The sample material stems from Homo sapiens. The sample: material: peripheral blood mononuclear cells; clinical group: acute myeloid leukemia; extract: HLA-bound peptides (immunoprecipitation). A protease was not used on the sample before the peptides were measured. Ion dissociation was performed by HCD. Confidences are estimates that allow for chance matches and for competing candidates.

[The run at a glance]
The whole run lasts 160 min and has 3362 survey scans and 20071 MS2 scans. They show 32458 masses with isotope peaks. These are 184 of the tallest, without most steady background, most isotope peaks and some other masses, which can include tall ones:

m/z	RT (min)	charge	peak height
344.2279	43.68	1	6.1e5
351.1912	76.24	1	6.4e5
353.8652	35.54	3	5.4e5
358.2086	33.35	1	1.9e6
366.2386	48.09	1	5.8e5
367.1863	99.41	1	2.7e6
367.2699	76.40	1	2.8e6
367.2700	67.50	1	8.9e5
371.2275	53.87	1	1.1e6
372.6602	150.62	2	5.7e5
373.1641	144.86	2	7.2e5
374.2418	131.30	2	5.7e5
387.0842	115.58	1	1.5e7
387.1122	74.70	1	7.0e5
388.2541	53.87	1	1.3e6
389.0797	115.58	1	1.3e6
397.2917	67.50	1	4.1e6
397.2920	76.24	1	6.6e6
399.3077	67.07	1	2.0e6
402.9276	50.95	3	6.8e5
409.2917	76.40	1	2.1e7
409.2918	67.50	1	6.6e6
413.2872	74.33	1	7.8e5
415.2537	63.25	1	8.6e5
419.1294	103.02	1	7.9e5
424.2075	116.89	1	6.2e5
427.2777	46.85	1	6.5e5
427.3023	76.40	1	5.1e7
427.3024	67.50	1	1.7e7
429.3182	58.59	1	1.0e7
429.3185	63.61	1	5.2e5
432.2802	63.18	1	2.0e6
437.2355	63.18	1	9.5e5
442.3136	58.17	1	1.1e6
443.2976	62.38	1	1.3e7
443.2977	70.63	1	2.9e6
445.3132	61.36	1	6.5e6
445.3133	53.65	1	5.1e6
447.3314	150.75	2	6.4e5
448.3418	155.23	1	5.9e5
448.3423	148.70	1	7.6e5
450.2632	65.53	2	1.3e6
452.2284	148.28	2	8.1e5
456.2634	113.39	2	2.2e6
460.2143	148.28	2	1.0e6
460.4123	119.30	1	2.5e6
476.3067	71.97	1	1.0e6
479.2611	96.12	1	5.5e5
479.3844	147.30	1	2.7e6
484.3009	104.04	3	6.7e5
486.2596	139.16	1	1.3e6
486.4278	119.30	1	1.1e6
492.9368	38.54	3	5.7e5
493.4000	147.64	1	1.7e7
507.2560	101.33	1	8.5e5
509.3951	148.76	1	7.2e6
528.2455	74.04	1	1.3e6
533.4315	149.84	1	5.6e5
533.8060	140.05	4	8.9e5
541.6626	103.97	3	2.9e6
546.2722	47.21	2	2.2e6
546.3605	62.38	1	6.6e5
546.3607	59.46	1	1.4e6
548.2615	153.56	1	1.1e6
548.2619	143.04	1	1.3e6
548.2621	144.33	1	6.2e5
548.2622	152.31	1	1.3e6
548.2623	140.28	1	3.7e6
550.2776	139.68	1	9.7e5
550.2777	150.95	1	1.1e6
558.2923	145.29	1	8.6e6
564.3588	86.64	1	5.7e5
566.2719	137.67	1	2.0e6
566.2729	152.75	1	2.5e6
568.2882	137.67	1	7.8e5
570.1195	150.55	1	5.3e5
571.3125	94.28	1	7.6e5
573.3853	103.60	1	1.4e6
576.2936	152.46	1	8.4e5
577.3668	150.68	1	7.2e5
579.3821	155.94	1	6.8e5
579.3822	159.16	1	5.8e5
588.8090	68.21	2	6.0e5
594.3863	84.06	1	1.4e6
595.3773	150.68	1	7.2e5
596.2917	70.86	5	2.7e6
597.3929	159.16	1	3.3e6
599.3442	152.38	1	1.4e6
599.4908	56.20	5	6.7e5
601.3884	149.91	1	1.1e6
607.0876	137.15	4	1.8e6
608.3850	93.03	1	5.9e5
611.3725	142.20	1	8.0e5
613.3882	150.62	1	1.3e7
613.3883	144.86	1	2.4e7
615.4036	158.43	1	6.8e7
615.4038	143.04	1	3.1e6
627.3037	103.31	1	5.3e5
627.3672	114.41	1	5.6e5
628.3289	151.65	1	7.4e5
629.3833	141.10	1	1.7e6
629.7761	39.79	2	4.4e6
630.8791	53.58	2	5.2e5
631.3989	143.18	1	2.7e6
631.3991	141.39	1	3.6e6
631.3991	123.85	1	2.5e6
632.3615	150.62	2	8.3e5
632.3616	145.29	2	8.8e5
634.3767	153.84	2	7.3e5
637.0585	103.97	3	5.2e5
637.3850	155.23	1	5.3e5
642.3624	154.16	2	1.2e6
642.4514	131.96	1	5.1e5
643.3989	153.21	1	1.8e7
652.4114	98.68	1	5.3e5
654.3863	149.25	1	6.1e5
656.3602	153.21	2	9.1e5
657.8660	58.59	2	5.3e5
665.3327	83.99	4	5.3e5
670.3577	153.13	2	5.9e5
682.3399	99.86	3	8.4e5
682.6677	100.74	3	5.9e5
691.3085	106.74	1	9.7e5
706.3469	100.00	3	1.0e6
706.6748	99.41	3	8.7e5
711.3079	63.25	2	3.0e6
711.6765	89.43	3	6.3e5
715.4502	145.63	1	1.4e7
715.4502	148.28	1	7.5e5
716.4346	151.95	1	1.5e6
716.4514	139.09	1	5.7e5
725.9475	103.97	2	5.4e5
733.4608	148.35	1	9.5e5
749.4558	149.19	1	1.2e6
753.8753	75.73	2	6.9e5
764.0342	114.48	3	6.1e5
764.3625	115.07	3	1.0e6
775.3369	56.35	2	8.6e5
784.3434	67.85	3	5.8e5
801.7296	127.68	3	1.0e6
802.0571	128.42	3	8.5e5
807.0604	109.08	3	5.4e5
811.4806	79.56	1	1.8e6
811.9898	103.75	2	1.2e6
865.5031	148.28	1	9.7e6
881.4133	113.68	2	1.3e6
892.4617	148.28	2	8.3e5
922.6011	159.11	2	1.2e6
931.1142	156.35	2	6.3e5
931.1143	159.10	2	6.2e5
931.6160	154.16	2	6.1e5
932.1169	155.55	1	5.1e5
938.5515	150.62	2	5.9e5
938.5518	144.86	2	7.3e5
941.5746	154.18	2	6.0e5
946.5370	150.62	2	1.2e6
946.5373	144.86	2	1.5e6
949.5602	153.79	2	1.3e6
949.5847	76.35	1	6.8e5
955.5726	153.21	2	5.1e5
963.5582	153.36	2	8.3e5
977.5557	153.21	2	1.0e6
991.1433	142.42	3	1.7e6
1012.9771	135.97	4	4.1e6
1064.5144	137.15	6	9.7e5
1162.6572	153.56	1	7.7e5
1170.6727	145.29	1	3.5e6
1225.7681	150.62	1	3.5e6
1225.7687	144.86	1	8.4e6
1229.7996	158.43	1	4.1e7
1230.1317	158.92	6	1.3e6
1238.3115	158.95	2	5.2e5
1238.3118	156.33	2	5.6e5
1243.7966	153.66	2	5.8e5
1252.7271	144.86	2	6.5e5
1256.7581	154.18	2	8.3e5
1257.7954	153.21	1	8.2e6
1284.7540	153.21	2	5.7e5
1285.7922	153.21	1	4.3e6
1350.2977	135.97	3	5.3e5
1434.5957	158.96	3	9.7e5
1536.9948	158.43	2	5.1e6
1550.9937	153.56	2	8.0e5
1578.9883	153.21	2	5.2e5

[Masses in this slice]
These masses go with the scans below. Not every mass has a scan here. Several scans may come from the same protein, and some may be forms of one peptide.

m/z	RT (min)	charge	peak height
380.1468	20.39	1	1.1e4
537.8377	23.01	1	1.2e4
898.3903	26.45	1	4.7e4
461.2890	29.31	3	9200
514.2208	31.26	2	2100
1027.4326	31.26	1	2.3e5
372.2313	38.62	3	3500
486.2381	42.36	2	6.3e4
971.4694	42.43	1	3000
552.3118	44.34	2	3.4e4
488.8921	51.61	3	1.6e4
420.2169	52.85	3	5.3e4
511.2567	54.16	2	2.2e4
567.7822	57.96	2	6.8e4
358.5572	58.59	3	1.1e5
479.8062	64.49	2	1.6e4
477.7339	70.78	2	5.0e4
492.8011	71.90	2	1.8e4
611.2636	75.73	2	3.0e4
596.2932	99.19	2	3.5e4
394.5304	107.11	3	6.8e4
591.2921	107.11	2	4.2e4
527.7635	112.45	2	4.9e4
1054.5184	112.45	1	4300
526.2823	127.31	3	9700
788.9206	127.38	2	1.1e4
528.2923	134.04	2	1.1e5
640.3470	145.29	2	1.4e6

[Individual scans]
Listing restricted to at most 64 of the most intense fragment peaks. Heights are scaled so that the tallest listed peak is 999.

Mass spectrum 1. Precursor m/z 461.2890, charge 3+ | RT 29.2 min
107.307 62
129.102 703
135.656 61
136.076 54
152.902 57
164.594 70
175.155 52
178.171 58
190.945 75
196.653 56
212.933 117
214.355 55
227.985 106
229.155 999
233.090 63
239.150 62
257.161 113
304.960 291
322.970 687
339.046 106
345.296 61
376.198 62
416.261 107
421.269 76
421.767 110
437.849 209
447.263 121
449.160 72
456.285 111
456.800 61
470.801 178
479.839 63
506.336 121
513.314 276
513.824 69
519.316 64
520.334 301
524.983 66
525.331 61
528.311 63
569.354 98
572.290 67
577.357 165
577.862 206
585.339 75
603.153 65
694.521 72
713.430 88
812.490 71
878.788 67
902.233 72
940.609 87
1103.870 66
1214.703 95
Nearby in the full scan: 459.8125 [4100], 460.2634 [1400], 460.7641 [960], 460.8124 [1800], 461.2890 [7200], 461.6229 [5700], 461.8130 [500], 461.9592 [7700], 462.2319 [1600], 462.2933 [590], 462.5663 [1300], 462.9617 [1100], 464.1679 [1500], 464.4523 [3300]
Possible peptides:
#1 KKQEAKKVVNPL	0.99
Source protein: Large ribosomal subunit protein eL8 (RPL7A, P62424)
Fragment assignments: 229.155 [y2 +PL], 129.102 [b2²⁺ +KK], 585.339 [b5 +QEA], 713.430 [b6 +K], 421.269 [b7²⁺ +K], 470.801 [b8²⁺ +V], 520.334 [b9²⁺ +V], 577.357 [b10²⁺ +N], 577.862 [b10²⁺ M+1]

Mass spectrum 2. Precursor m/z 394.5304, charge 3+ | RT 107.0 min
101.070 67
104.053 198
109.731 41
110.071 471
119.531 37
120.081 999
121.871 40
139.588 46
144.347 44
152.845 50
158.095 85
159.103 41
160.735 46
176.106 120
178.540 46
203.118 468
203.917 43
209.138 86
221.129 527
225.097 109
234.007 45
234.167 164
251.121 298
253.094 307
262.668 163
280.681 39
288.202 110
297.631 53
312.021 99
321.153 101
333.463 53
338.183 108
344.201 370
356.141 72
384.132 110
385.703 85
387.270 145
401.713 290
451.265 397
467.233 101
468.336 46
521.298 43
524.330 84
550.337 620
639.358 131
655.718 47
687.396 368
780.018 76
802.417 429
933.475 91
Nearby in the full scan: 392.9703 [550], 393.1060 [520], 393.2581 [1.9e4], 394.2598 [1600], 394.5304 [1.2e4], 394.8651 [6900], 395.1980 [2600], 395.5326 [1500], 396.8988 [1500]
Possible peptides:
#1 TFMDHVLRY	0.99
Source protein: ATP-citrate synthase (ACLY, P53396)
Fragment assignments: 338.183 [y2 +RY], 451.265 [y3 +L], 550.337 [y4 +V], 687.396 [y5 +H], 344.201 [y5²⁺], 802.417 [y6 +D], 401.713 [y6²⁺], 933.475 [y7 +M], 467.233 [y7²⁺], 321.153 [y2-NH3], 221.129 [a2], 225.097 [int DH-CO], 253.094 [int DH], 384.132 [int MDH], 104.053 [imm. M], 110.071 [imm. H], 120.081 [imm. F]

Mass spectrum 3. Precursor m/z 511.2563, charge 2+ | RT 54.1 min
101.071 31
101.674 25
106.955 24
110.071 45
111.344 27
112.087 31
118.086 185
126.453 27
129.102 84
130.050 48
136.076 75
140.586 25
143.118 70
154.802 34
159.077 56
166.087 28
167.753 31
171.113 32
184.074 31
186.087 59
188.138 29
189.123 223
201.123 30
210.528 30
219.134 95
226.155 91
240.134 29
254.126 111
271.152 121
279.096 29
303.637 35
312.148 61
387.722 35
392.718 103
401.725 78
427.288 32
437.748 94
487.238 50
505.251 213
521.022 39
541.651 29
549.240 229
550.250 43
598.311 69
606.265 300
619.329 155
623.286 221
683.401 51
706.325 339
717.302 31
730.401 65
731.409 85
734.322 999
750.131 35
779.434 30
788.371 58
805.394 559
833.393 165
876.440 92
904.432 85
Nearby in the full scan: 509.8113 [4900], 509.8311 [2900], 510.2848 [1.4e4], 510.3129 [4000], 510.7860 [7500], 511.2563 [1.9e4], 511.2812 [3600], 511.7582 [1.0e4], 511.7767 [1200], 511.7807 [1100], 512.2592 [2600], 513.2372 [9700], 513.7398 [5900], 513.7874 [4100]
Possible peptides:
#1 NRYDGQVAV	0.99
Source protein: Ubiquitin-like modifier-activating enzyme 1 (UBA1, P22314)
Fragment assignments: 118.086 [y1 +V], 189.123 [y2 +A], 271.152 [b2 +NR], 549.240 [b4 +YD], 606.265 [b5 +G], 303.637 [b5²⁺], 734.322 [b6 +Q], 833.393 [b7 +V], 904.432 [b8 +A], 171.113 [y2-H2O], 254.126 [b2-NH3], 717.302 [b6-NH3], 706.325 [a6], 805.394 [a7], 876.440 [a8], 186.087 [int GQ], 279.096 [int YD], 101.071 [imm. Q], 112.087 [imm. R-NH3], 136.076 [imm. Y]

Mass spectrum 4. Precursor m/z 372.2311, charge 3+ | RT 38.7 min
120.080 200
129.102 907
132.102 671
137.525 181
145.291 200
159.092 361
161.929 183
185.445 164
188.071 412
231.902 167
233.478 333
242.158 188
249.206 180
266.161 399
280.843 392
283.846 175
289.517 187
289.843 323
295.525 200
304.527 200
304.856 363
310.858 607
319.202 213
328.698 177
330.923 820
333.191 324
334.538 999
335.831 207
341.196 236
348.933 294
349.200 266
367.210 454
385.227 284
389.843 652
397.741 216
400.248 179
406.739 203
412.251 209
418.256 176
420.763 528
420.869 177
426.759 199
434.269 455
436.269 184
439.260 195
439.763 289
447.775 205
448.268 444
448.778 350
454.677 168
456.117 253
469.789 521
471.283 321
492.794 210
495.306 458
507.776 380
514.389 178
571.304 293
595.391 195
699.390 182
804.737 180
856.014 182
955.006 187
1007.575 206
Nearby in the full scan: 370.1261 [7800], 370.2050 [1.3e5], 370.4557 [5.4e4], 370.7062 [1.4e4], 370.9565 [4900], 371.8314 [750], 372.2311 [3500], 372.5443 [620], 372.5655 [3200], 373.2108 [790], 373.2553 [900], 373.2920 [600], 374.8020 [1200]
Possible peptides: unidentified

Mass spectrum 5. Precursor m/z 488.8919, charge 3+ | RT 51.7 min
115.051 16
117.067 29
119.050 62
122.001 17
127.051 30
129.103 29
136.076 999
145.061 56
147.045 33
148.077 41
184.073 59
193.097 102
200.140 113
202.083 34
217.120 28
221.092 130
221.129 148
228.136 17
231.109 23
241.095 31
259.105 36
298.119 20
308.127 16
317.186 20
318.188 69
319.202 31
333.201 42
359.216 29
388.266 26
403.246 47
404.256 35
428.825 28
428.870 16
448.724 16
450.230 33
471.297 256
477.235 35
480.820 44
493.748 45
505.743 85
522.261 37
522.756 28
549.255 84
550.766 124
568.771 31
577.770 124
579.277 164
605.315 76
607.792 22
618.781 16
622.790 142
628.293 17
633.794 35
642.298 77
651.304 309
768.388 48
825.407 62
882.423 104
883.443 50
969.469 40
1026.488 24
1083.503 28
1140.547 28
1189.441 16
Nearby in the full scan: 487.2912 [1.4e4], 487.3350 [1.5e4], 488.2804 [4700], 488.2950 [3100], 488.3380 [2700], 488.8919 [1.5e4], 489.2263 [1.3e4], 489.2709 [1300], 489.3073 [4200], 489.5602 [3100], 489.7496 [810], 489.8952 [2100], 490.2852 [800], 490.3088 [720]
Possible peptides:
#1 YGSGGGSGGYGSRRF	0.99
Source protein: Heterogeneous nuclear ribonucleoprotein A3 (HNRNPA3, P51991)
Fragment assignments: 450.230 [y8²⁺], 493.748 [y9²⁺ +S], 522.261 [y10²⁺ +G], 550.766 [y11²⁺ +G], 579.277 [y12²⁺ +G], 622.790 [y13²⁺ +S], 651.304 [y14²⁺ +G], 221.092 [b2 +YG], 308.127 [b3 +S], 148.077 [y1-H2O], 605.315 [y5-NH3], 768.388 [y6-NH3], 825.407 [y7-NH3], 882.423 [y8-NH3], 969.469 [y9-NH3], 1026.488 [y10-NH3], 1083.503 [y11-NH3], 642.298 [y14-H2O²⁺], 193.097 [a2], 115.051 [int GG], 117.067 [int GS-CO], 127.051 [int GS-H2O], 145.061 [int GS], 184.073 [int GSG-H2O], 202.083 [int GSG], 259.105 [int GSGG], 136.076 [imm. Y]

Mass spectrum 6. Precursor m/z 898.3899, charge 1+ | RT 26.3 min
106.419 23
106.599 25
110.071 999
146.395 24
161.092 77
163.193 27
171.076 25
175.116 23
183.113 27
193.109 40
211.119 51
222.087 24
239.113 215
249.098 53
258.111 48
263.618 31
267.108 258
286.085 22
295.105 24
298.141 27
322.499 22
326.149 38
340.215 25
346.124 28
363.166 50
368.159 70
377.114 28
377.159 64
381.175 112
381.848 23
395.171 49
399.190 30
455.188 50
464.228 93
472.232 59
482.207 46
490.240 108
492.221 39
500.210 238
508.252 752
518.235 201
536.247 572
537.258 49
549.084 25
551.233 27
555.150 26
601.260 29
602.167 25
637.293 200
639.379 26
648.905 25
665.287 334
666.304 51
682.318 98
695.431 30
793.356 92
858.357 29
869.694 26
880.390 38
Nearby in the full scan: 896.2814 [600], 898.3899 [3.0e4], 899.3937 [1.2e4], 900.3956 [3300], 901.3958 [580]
Possible peptides:
#1 [Gln->pyro-Glu]-QVSTHEQS	0.99
Source protein: Filaggrin (FLG, P20930), a common contaminant
Fragment assignments: 500.210 [y4], 601.260 [y5 +T], 298.141 [b3 +[Gln->pyro-Glu]-QVS], 399.190 [b4 +T], 536.247 [b5 +H], 665.287 [b6 +E], 793.356 [b7 +Q], 482.207 [y4-H2O], 381.175 [b4-H2O], 518.235 [b5-H2O], 183.113 [a2], 508.252 [a5], 637.293 [a6], 880.390 [parent-H2O], 211.119 [int TH-CO], 239.113 [int TH], 249.098 [int HE-H2O], 258.111 [int EQ], 267.108 [int HE], 326.149 [int STH], 368.159 [int THE], 377.159 [int HEQ-H2O], 395.171 [int HEQ], 455.188 [int STHE], 110.071 [imm. H]

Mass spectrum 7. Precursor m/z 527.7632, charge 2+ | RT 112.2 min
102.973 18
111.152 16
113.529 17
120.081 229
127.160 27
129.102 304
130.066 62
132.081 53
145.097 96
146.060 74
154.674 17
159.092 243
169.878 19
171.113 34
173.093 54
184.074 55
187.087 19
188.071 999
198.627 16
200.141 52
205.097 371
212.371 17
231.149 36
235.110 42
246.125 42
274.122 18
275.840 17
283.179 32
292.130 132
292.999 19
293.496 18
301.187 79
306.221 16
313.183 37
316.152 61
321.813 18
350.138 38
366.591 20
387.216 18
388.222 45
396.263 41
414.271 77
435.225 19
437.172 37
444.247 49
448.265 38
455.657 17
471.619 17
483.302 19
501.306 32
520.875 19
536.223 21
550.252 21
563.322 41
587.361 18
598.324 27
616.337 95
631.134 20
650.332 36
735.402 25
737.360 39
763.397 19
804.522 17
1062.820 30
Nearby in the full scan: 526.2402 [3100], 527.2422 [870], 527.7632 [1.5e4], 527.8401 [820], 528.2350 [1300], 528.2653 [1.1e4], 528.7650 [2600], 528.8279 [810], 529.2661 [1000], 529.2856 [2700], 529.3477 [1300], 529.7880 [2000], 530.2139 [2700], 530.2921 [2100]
Possible peptides:
#1 TAKISDFSW	0.99
Source protein: Histone-binding protein RBBP7 (RBBP7, Q16576) (or a close relative)
Fragment assignments: 205.097 [y1 +W], 292.130 [y2 +S], 173.093 [b2 +TA], 301.187 [b3 +K], 414.271 [b4 +I], 501.306 [b5 +S], 616.337 [b6 +D], 763.397 [b7 +F], 187.087 [y1-H2O], 274.122 [y2-H2O], 536.223 [y4-H2O], 283.179 [b3-H2O], 396.263 [b4-H2O], 483.302 [b5-H2O], 598.324 [b6-H2O], 145.097 [a2], 735.402 [a7], 316.152 [int ISD], 350.138 [int SDF], 444.247 [int KISD], 120.081 [imm. F], 159.092 [imm. W]

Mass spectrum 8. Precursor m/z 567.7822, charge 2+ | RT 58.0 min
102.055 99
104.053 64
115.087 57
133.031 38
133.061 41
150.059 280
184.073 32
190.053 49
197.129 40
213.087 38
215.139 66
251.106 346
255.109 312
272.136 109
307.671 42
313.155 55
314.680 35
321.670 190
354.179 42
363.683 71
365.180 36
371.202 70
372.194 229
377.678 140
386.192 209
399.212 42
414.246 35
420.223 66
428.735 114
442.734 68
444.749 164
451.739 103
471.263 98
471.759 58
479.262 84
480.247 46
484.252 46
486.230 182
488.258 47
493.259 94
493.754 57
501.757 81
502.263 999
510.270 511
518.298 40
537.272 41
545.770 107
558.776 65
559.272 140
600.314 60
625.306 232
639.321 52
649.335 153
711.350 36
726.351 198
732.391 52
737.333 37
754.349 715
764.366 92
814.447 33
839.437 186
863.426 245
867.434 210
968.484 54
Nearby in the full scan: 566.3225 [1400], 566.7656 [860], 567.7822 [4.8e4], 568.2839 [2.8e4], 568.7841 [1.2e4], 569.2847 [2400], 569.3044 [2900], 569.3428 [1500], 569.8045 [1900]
Possible peptides:
#1 DRVDREITM	0.99
Source protein: Nuclear receptor corepressor 2 (NCOR2, Q9Y618)
Fragment assignments: 150.059 [y1 +M], 251.106 [y2 +T], 649.335 [y5 +REI], 764.366 [y6 +D], 863.426 [y7 +V], 510.270 [y8²⁺ +R], 272.136 [b2 +DR], 371.202 [b3 +V], 486.230 [b4 +D], 321.670 [b5²⁺ +R], 386.192 [b6²⁺ +E], 442.734 [b7²⁺ +I], 493.259 [b8²⁺ +T], 501.757 [y8-NH3²⁺], 255.109 [b2-NH3], 354.179 [b3-NH3], 625.306 [b5-NH3], 313.155 [b5-NH3²⁺], 754.349 [b6-NH3], 377.678 [b6-NH3²⁺], 867.434 [b7-NH3], 968.484 [b8-NH3], 484.252 [b8-H2O²⁺], 558.776 [parent-H2O²⁺], 559.272 [parent-NH3²⁺], 197.129 [int IT-H2O], 215.139 [int IT], 102.055 [imm. E], 104.053 [imm. M]

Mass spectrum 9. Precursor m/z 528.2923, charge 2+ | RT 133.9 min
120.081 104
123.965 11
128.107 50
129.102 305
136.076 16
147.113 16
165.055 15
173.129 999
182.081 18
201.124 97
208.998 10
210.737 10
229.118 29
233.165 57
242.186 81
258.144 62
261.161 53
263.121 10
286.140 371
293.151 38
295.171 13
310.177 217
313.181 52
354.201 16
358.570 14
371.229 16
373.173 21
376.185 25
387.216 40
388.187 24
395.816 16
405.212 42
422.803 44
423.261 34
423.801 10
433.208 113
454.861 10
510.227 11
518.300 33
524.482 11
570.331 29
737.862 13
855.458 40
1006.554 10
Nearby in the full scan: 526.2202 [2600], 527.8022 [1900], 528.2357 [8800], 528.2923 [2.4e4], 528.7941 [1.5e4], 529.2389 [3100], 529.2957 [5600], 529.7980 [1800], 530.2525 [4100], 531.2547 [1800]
Possible peptides:
#1 SIGDIFLKY	0.99
Source protein: Protein ECT2 (ECT2, Q9H8V3)
Fragment assignments: 182.081 [y1 +Y], 310.177 [y2 +K], 423.261 [y3 +L], 570.331 [y4 +F], 855.458 [y7 +GDI], 201.124 [b2 +SI], 258.144 [b3 +G], 373.173 [b4 +D], 293.151 [y2-NH3], 173.129 [a2], 229.118 [int DI], 233.165 [int IF-CO], 242.186 [int LK], 261.161 [int IF], 286.140 [int IGD], 376.185 [int DIF], 433.208 [int GDIF], 120.081 [imm. F], 136.076 [imm. Y]

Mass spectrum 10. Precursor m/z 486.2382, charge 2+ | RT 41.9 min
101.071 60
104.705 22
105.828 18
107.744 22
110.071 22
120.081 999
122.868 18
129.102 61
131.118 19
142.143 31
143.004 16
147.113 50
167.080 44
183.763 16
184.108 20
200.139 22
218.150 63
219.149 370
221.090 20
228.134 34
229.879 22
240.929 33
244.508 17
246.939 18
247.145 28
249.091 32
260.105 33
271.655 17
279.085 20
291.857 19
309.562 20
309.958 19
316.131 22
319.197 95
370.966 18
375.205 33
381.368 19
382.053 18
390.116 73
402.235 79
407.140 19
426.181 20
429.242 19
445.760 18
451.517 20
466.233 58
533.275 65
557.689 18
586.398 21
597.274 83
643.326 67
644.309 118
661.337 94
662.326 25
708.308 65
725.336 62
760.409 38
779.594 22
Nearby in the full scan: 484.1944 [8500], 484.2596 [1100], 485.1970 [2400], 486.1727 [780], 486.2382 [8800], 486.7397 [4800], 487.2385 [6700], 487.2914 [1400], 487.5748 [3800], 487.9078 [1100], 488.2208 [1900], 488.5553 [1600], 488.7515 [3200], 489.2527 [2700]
Possible peptides:
#1 FVQMM[Oxidation]TAK	0.95
Source protein: Calmodulin-1 (CALM1, P0DP23)
Fragment assignments: 147.113 [y1 +K], 218.150 [y2 +A], 319.197 [y3 +T], 466.233 [y4 +M[Oxidation]], 597.274 [y5 +M], 725.336 [y6 +Q], 247.145 [b2 +FV], 375.205 [b3 +Q], 129.102 [y1-H2O], 200.139 [y2-H2O], 402.235 [y4-CH4SO], 533.275 [y5-CH4SO], 661.337 [y6-CH4SO], 708.308 [y6-NH3], 219.149 [a2], 228.134 [int VQ], 249.091 [int M[Oxidation]T], 260.105 [int QM], 279.085 [int MM[Oxidation]], 407.140 [int QMM[Oxidation]], 101.071 [imm. Q], 120.081 [imm. F]

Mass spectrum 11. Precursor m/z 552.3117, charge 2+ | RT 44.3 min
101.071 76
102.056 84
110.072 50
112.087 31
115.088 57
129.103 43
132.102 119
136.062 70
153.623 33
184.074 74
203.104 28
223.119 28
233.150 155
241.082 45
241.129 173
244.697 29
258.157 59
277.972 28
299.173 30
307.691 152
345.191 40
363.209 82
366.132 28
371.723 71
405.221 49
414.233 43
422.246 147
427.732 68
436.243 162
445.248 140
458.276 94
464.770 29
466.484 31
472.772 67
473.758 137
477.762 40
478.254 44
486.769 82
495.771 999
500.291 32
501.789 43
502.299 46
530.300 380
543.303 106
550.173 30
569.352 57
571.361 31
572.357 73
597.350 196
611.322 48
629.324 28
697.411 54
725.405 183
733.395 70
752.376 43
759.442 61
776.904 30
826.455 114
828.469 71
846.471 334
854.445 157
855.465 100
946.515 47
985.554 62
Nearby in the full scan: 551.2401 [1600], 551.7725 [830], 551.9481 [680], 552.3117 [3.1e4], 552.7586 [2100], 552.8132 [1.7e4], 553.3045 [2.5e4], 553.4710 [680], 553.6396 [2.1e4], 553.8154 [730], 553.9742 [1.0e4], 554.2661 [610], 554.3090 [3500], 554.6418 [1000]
Possible peptides:
#1 TRSLRQETL	0.99
Source protein: Gametocyte-specific factor 1 (GTSF1, Q8WW33)
Fragment assignments: 132.102 [y1 +L], 233.150 [y2 +T], 759.442 [y6], 846.471 [y7 +S], 501.789 [y8²⁺ +R], 258.157 [b2 +TR], 345.191 [b3 +S], 458.276 [b4 +L], 307.691 [b5²⁺ +R], 371.723 [b6²⁺ +Q], 436.243 [b7²⁺ +E], 486.769 [b8²⁺ +T], 629.324 [y5-NH3], 828.469 [y7-H2O], 985.554 [y8-NH3], 241.129 [b2-NH3], 597.350 [b5-NH3], 299.173 [b5-NH3²⁺], 725.405 [b6-NH3], 363.209 [b6-NH3²⁺], 854.445 [b7-NH3], 427.732 [b7-NH3²⁺], 477.762 [b8-H2O²⁺], 478.254 [b8-NH3²⁺], 543.303 [parent-H2O²⁺], 101.071 [imm. Q], 102.056 [imm. E], 112.087 [imm. R-NH3]

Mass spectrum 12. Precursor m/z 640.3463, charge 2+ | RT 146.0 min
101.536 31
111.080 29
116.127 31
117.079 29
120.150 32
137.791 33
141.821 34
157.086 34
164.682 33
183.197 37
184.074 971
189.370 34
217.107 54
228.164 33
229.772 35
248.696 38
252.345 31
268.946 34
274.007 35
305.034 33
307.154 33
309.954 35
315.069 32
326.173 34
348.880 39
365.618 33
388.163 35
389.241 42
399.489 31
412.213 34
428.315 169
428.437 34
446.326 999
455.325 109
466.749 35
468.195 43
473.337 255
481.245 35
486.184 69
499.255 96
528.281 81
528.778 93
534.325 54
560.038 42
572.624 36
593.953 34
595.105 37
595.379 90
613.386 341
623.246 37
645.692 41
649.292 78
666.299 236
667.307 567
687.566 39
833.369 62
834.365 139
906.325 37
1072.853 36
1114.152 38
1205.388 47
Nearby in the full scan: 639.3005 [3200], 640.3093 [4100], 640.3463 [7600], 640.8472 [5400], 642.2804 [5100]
Possible peptides: not identified

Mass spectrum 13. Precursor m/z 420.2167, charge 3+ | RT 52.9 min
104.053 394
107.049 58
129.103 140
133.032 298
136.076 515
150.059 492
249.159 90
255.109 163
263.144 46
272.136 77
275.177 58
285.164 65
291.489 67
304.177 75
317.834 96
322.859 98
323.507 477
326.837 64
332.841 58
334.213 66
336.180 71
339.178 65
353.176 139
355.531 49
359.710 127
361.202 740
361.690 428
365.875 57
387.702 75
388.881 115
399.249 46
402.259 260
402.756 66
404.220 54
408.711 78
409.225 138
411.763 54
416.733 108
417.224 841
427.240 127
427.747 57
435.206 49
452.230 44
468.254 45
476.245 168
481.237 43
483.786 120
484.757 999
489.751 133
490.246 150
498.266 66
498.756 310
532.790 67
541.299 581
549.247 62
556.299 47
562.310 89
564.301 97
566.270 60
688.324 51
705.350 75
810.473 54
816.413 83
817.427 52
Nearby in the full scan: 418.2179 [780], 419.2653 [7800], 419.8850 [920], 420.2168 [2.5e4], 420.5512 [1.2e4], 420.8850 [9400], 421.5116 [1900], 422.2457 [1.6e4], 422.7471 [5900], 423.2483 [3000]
Possible peptides:
#1 DRYNRKYLM	0.99
Source protein: Protein spinster homolog 1 (SPNS1, Q9H2V7)
Fragment assignments: 150.059 [y1 +M], 263.144 [y2 +L], 272.136 [b2 +DR], 435.206 [b3 +Y], 549.247 [b4 +N], 705.350 [b5 +R], 353.176 [b5²⁺], 417.224 [b6²⁺ +K], 498.756 [b7²⁺ +Y], 404.220 [y6-NH3²⁺], 255.109 [b2-NH3], 688.324 [b5-NH3], 816.413 [b6-NH3], 408.711 [b6-NH3²⁺], 489.751 [b7-H2O²⁺], 490.246 [b7-NH3²⁺], 399.249 [int NRK], 562.310 [int YNRK], 104.053 [imm. M], 136.076 [imm. Y]

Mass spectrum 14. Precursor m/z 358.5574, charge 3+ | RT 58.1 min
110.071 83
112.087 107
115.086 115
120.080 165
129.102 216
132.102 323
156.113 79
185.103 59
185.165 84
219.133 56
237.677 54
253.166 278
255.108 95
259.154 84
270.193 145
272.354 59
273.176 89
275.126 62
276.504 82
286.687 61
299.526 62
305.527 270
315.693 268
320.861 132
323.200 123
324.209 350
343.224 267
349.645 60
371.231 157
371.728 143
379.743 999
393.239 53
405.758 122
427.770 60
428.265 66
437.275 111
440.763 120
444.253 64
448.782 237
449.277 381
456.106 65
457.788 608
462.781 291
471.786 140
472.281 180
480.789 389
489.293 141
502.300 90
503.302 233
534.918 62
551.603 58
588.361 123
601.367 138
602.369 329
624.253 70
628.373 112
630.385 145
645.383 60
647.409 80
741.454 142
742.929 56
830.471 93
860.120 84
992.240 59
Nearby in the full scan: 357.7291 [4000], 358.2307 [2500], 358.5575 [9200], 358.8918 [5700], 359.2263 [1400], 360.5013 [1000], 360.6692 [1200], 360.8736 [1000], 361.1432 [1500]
Possible peptides:
#1 IRFGRKPSL	0.99
Source protein: Phosphatidylinositol 3,4,5-trisphosphate-dependent Rac exchanger 1 protein (PREX1, Q8TCU6)
Fragment assignments: 132.102 [y1 +L], 219.133 [y2 +S], 480.789 [y8²⁺], 320.861 [y8³⁺], 270.193 [b2 +IR], 630.385 [b5 +FGR], 315.693 [b5²⁺], 379.743 [b6²⁺ +K], 428.265 [b7²⁺ +P], 471.786 [b8²⁺ +S], 472.281 [y8-NH3²⁺], 253.166 [b2-NH3], 741.454 [b6-NH3], 371.231 [b6-NH3²⁺], 462.781 [b8-H2O²⁺], 489.293 [int FGRK], 112.087 [imm. R-NH3], 120.080 [imm. F]

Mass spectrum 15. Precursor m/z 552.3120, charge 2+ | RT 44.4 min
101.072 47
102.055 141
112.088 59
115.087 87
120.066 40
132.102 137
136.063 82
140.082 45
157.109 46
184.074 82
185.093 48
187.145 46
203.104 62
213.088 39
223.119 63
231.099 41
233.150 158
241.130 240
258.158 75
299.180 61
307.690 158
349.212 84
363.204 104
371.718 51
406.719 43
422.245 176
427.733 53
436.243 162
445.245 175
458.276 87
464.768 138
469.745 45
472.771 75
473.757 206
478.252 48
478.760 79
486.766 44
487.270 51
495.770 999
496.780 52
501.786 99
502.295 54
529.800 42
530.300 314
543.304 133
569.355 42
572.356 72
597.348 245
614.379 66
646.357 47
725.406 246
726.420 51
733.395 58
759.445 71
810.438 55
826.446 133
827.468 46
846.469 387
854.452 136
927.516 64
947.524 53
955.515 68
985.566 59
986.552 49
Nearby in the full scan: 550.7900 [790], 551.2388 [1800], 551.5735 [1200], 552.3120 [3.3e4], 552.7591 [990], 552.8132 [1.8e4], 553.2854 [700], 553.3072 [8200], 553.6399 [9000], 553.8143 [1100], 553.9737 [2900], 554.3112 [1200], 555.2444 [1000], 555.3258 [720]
The same precursor as scan 11 and at about the same time. Recurring here: scan 11's b6²⁺, b7²⁺, b8²⁺, y1, y2, y6, y7 and y8²⁺.
Possible peptides:
#1 TRSLRQETL	0.99
Source protein: Gametocyte-specific factor 1 (GTSF1, Q8WW33)
Fragment assignments: 132.102 [y1 +L], 233.150 [y2 +T], 646.357 [y5 +RQE], 759.445 [y6 +L], 846.469 [y7 +S], 501.786 [y8²⁺ +R], 258.158 [b2 +TR], 458.276 [b4 +SL], 614.379 [b5 +R], 307.690 [b5²⁺], 371.718 [b6²⁺ +Q], 436.243 [b7²⁺ +E], 486.766 [b8²⁺ +T], 241.130 [b2-NH3], 597.348 [b5-NH3], 299.180 [b5-NH3²⁺], 725.406 [b6-NH3], 363.204 [b6-NH3²⁺], 854.452 [b7-NH3], 427.733 [b7-NH3²⁺], 955.515 [b8-NH3], 478.252 [b8-NH3²⁺], 543.304 [parent-H2O²⁺], 203.104 [int ET-CO], 213.088 [int ET-H2O], 231.099 [int ET], 101.072 [imm. Q], 102.055 [imm. E], 112.088 [imm. R-NH3], 487.270 [b8²⁺ M+1]

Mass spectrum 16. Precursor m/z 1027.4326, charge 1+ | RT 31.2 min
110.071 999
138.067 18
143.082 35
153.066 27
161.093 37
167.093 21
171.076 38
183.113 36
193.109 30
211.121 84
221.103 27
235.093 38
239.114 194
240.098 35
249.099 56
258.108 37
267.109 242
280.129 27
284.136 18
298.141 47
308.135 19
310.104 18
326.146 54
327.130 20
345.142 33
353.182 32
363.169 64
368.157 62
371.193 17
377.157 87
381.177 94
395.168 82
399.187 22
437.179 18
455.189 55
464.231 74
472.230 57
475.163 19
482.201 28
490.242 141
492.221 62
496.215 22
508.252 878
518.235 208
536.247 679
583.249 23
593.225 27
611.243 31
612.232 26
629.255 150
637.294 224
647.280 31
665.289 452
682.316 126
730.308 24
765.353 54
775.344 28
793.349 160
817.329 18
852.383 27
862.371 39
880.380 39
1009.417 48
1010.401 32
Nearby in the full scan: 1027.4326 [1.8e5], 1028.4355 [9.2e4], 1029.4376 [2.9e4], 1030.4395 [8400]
Relative to scan 6, this peptide measures about 129.04 Da heavier. Shared peaks include scan 6's b3, b4, b5, b6 and b7. Moved by the same mass: scan 6's y4 to 629.255 (y5 here), y5 to 730.308 (y6 here).
Possible peptides:
#1 [Gln->pyro-Glu]-QVSTHEQSE	0.99
Source protein: Filaggrin (FLG, P20930), a common contaminant
Fragment assignments: 235.093 [y2 +SE], 629.255 [y5 +HEQ], 730.308 [y6 +T], 817.329 [y7 +S], 298.141 [b3 +[Gln->pyro-Glu]-QVS], 399.187 [b4 +T], 536.247 [b5 +H], 665.289 [b6 +E], 793.349 [b7 +Q], 880.380 [b8 +S], 345.142 [y3-H2O], 475.163 [y4-NH3], 611.243 [y5-H2O], 612.232 [y5-NH3], 381.177 [b4-H2O], 518.235 [b5-H2O], 647.280 [b6-H2O], 775.344 [b7-H2O], 862.371 [b8-H2O], 183.113 [a2], 371.193 [a4], 508.252 [a5], 637.294 [a6], 765.353 [a7], 852.383 [a8], 1009.417 [parent-H2O], 1010.401 [parent-NH3], 211.121 [int TH-CO], 221.103 [int TH-H2O], 239.114 [int TH], 240.098 [int EQ-H2O], 249.099 [int HE-H2O], 258.108 [int EQ], 267.109 [int HE], 308.135 [int STH-H2O], 326.146 [int STH], 368.157 [int THE], 377.157 [int HEQ-H2O], 395.168 [int HEQ], 455.189 [int STHE], 482.201 [int HEQS], 496.215 [int THEQ], 110.071 [imm. H]

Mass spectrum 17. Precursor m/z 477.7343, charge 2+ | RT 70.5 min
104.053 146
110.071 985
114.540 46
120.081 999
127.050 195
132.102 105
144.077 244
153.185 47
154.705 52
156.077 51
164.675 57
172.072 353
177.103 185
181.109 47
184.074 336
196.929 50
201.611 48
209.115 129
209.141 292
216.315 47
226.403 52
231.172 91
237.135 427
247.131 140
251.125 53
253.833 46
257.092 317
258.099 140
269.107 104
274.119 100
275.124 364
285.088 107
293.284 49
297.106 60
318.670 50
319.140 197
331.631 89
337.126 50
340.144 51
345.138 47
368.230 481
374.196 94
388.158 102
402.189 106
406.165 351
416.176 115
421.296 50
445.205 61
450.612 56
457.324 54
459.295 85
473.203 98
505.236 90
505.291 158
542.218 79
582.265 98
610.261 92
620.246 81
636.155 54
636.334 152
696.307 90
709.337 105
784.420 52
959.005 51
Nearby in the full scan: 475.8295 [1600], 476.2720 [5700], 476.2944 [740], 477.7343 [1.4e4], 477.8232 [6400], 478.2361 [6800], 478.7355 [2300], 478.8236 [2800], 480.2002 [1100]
Possible peptides:
#1 NGFMHHVL	0.99
Source protein: Phosphatidylinositol 3,4,5-trisphosphate-dependent Rac exchanger 1 protein (PREX1, Q8TCU6) (or a close relative)
Fragment assignments: 132.102 [y1 +L], 231.172 [y2 +V], 368.230 [y3 +H], 505.291 [y4 +H], 636.334 [y5 +M], 318.670 [y5²⁺], 172.072 [b2 +NG], 319.140 [b3 +F], 144.077 [a2], 209.141 [int HV-CO], 237.135 [int HV], 247.131 [int HH-CO], 269.107 [int MH], 275.124 [int HH], 374.196 [int HHV], 406.165 [int MHH], 416.176 [int FMH], 505.236 [int MHHV], 104.053 [imm. M], 110.071 [imm. H], 120.081 [imm. F]

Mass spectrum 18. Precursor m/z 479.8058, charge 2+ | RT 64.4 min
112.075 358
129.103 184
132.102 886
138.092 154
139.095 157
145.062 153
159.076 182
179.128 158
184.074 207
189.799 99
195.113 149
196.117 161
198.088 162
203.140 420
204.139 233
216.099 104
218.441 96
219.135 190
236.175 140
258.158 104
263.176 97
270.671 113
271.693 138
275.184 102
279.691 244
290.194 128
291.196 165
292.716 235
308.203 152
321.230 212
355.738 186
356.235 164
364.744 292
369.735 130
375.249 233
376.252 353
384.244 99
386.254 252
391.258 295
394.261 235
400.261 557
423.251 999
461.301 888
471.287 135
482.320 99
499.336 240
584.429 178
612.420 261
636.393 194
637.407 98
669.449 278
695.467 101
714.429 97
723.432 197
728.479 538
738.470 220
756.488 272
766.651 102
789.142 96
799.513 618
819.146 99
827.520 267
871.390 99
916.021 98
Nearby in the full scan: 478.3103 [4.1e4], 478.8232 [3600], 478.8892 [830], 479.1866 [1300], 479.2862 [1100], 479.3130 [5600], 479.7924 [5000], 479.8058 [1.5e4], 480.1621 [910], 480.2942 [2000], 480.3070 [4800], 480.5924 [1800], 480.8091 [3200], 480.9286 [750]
Possible peptides:
#1 TRKLLGSAL	0.99
Source protein: NADPH oxidase 2 (CYBB, P04839)
Fragment assignments: 132.102 [y1 +L], 203.140 [y2 +A], 258.158 [b2 +TR], 386.254 [b3 +K], 499.336 [b4 +L], 612.420 [b5 +L], 669.449 [b6 +G], 756.488 [b7 +S], 827.520 [b8 +A], 482.320 [b4-NH3], 738.470 [b7-H2O], 369.735 [b7-H2O²⁺], 584.429 [a5], 728.479 [a7], 471.287 [parent-NH3²⁺], 198.088 [int GSA-H2O], 216.099 [int GSA]

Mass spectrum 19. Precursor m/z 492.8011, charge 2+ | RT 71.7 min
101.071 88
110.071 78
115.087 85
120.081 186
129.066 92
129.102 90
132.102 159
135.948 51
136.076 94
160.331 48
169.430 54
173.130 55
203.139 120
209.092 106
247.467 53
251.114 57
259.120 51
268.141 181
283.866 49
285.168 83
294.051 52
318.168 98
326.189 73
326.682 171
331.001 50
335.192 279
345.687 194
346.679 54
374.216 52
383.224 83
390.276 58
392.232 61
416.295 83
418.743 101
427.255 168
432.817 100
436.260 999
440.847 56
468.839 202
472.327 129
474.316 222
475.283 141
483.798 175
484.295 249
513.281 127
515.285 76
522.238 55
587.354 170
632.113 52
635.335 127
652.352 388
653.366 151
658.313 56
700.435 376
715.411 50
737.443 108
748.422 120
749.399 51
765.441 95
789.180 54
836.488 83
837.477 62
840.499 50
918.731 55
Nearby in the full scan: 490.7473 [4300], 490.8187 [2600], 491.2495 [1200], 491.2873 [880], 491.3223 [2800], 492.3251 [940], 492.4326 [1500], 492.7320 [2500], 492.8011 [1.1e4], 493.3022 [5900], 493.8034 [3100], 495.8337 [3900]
Possible peptides:
#1 QRIDRLAL	0.99
Source protein: Nuclear mitotic apparatus protein 1 (NUMA1, Q14980)
Fragment assignments: 132.102 [y1 +L], 203.139 [y2 +A], 472.327 [y4 +RL], 587.354 [y5 +D], 700.435 [y6 +I], 285.168 [b2 +QR], 513.281 [b4 +ID], 335.192 [b5²⁺ +R], 427.255 [b7²⁺ +LA], 268.141 [b2-NH3], 652.352 [b5-NH3], 326.189 [b5-H2O²⁺], 326.682 [b5-NH3²⁺], 765.441 [b6-NH3], 383.224 [b6-NH3²⁺], 836.488 [b7-NH3], 418.743 [b7-NH3²⁺], 101.071 [a1], 483.798 [parent-H2O²⁺], 484.295 [parent-NH3²⁺]

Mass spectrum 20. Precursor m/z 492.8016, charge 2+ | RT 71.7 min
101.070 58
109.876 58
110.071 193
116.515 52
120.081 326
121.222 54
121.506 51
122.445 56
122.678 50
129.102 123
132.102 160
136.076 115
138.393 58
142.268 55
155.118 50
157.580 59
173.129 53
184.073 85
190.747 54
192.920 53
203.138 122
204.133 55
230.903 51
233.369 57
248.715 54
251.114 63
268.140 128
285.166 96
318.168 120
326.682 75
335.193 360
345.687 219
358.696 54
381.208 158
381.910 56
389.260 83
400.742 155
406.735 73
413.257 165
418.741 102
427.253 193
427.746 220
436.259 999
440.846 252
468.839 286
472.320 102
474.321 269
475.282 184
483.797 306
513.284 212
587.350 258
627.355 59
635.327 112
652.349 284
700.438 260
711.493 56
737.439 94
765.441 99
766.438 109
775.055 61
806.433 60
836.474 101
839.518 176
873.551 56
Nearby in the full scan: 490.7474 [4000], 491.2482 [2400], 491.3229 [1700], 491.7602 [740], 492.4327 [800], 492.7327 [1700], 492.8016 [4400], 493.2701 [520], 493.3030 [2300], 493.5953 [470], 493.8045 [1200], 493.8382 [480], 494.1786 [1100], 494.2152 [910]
Same precursor as scan 19 and at about the same time. Shared peaks include scan 19's b4, b5²⁺, b7²⁺, y1, y2, y4, y5 and y6.
Possible peptides:
#1 QRIDRLAL	0.99
Source protein: Nuclear mitotic apparatus protein 1 (NUMA1, Q14980)
Fragment assignments: 132.102 [y1 +L], 203.138 [y2 +A], 472.320 [y4 +RL], 587.350 [y5 +D], 700.438 [y6 +I], 285.166 [b2 +QR], 513.284 [b4 +ID], 335.193 [b5²⁺ +R], 427.253 [b7²⁺ +LA], 839.518 [y7-NH3], 268.140 [b2-NH3], 652.349 [b5-NH3], 326.682 [b5-NH3²⁺], 765.441 [b6-NH3], 836.474 [b7-NH3], 418.741 [b7-NH3²⁺], 101.070 [a1], 483.797 [parent-H2O²⁺]

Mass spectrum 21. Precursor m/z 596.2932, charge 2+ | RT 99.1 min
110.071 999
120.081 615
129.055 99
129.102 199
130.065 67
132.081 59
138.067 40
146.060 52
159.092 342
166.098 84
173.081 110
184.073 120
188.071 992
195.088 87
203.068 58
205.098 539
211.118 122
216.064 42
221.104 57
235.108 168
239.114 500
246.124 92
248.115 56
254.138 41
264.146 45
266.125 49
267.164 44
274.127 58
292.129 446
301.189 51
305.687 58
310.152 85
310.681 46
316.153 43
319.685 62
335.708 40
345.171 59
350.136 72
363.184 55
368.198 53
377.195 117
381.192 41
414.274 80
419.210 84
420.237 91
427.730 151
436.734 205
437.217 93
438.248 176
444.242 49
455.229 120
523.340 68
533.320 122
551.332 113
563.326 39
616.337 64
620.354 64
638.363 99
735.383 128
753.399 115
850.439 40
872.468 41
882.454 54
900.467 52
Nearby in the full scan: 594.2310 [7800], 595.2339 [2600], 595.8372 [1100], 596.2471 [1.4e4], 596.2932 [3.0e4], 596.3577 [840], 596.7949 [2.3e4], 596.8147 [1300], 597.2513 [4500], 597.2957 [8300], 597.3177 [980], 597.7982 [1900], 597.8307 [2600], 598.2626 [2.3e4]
Against scan 7, this peptide measures about 137.06 Da heavier. Recurring here: scan 7's y1 and y2. Shifted by that mass: that scan's b2 to 310.152 (b3 here), b3 to 438.248 (b4 here), b4 to 551.332 (b5 here), b5 to 638.363 (b6 here), b6 to 753.399 (b7 here).
Possible peptides:
#1 HTAKISDFSW	0.99
Source protein: Histone-binding protein RBBP7 (RBBP7, Q16576) (or a close relative)
Fragment assignments: 205.098 [y1 +W], 292.129 [y2 +S], 239.114 [b2 +HT], 310.152 [b3 +A], 438.248 [b4 +K], 551.332 [b5 +I], 638.363 [b6 +S], 319.685 [b6²⁺], 753.399 [b7 +D], 377.195 [b7²⁺], 900.467 [b8 +F], 221.104 [b2-H2O], 420.237 [b4-H2O], 533.320 [b5-H2O], 267.164 [b5-H2O²⁺], 620.354 [b6-H2O], 310.681 [b6-H2O²⁺], 735.383 [b7-H2O], 368.198 [b7-H2O²⁺], 882.454 [b8-H2O], 211.118 [a2], 523.340 [a5], 872.468 [a8], 203.068 [int SD], 235.108 [int FS], 301.189 [int TAK], 316.153 [int ISD], 350.136 [int SDF], 414.274 [int TAKI], 110.071 [imm. H], 120.081 [imm. F], 159.092 [imm. W]

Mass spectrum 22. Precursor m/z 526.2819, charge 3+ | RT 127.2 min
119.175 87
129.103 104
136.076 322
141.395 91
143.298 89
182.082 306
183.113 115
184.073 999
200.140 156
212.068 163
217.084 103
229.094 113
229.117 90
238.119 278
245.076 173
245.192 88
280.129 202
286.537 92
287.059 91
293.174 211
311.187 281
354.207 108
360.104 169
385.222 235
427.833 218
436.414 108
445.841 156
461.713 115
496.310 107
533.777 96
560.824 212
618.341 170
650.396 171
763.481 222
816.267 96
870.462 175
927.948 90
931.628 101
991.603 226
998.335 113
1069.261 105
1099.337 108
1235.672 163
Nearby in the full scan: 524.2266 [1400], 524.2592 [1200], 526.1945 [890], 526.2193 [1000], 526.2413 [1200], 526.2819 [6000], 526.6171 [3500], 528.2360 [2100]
Possible peptides:
#1 NNLDEDLIRKLAY	0.99
Source protein: Ubiquitin-like modifier-activating enzyme 1 (UBA1, P22314)
Fragment assignments: 182.082 [y1 +Y], 650.396 [y5], 763.481 [y6 +I], 991.603 [y8 +DL], 496.310 [y8²⁺], 560.824 [y9²⁺ +E], 1235.672 [y10 +D], 618.341 [y10²⁺], 229.094 [b2 +NN], 212.068 [b2-NH3], 360.104 [int DED], 136.076 [imm. Y]

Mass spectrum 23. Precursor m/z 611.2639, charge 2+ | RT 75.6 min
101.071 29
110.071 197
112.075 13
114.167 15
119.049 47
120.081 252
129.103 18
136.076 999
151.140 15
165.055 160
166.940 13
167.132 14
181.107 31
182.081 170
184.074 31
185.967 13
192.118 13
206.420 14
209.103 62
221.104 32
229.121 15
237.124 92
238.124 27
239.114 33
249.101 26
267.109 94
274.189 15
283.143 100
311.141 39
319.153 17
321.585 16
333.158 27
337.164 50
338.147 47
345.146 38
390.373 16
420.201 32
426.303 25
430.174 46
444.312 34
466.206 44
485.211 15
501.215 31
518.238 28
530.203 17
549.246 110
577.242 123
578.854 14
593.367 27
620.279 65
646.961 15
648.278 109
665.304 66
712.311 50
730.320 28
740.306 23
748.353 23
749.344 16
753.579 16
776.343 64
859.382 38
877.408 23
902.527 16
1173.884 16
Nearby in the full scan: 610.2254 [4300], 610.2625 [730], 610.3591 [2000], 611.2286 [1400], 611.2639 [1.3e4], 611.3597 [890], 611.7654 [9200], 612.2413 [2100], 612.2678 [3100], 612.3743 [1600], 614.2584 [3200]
Possible peptides:
#1 FYEHAQTYY	0.99
Source protein: Trafficking protein particle complex subunit 11 (TRAPPC11, Q7Z392)
Fragment assignments: 182.081 [y1 +Y], 345.146 [y2 +Y], 311.141 [b2 +FY], 577.242 [b4 +EH], 648.278 [b5 +A], 776.343 [b6 +Q], 859.382 [b7-H2O], 283.143 [a2], 549.246 [a4], 181.107 [int HA-CO], 209.103 [int HA], 239.114 [int EH-CO], 249.101 [int EH-H2O], 267.109 [int EH], 337.164 [int HAQ], 338.147 [int EHA], 430.174 [int YEH], 466.206 [int EHAQ], 501.215 [int YEHA], 101.071 [imm. Q], 110.071 [imm. H], 120.081 [imm. F], 136.076 [imm. Y]

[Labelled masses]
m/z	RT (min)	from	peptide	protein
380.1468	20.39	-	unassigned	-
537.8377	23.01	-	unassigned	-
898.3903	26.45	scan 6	[Gln->pyro-Glu]-QVSTHEQS	FLG, a contaminant
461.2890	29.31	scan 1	KKQEAKKVVNPL	RPL7A
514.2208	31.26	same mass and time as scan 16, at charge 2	[Gln->pyro-Glu]-QVSTHEQSE	FLG, a contaminant
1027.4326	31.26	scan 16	[Gln->pyro-Glu]-QVSTHEQSE	FLG, a contaminant
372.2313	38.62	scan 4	unassigned	-
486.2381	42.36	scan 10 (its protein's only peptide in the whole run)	FVQMM[Oxidation]TAK	CALM1 (rests on one peptide)
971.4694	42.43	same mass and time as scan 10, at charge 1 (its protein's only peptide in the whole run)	FVQMM[Oxidation]TAK	CALM1 (rests on one peptide)
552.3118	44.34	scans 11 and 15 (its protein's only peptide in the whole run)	TRSLRQETL	GTSF1 (rests on one peptide)
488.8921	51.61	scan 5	YGSGGGSGGYGSRRF	HNRNPA3
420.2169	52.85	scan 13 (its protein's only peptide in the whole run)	DRYNRKYLM	SPNS1 (rests on one peptide)
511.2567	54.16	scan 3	NRYDGQVAV	UBA1
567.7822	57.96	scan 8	DRVDREITM	NCOR2
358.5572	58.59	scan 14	IRFGRKPSL	PREX1
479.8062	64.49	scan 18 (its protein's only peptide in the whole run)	TRKLLGSAL	CYBB (rests on one peptide)
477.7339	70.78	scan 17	NGFMHHVL	PREX1 (or a close relative)
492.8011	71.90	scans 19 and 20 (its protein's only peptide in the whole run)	QRIDRLAL	NUMA1 (rests on one peptide)
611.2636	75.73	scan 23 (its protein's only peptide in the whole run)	FYEHAQTYY	TRAPPC11 (rests on one peptide)
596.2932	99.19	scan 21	HTAKISDFSW	RBBP7 (or a close relative)
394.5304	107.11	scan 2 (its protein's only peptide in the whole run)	TFMDHVLRY	ACLY (rests on one peptide)
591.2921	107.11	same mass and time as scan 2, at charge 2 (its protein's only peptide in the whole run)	TFMDHVLRY	ACLY (rests on one peptide)
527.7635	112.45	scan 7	TAKISDFSW	RBBP7 (or a close relative)
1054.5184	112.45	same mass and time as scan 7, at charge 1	TAKISDFSW	RBBP7 (or a close relative)
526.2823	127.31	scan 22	NNLDEDLIRKLAY	UBA1
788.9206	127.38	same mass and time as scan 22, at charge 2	NNLDEDLIRKLAY	UBA1
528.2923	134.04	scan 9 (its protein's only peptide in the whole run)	SIGDIFLKY	ECT2 (rests on one peptide)
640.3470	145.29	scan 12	unassigned	-

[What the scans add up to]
- Scans 3 and 22: 2 peptides of Ubiquitin-like modifier-activating enzyme 1 (UBA1, P22314). These scans cover residues 376-388 and 449-457 of its 1058 residues.
- Scans 6 and 16: 2 peptides of Filaggrin (FLG, P20930), a common contaminant. These scans cover residues 1120-1128 of its 4061 residues.
- Scans 7 and 21: 2 peptides of Histone-binding protein RBBP7 (RBBP7, Q16576). These scans cover residues 372-381 of its 425 residues. Each could also come from a close relative.
- Scans 14 and 17: 2 peptides of Phosphatidylinositol 3,4,5-trisphosphate-dependent Rac exchanger 1 protein (PREX1, Q8TCU6). These scans cover residues 574-581 and 994-1002 of its 1659 residues. 1 of the peptides could also come from a close relative.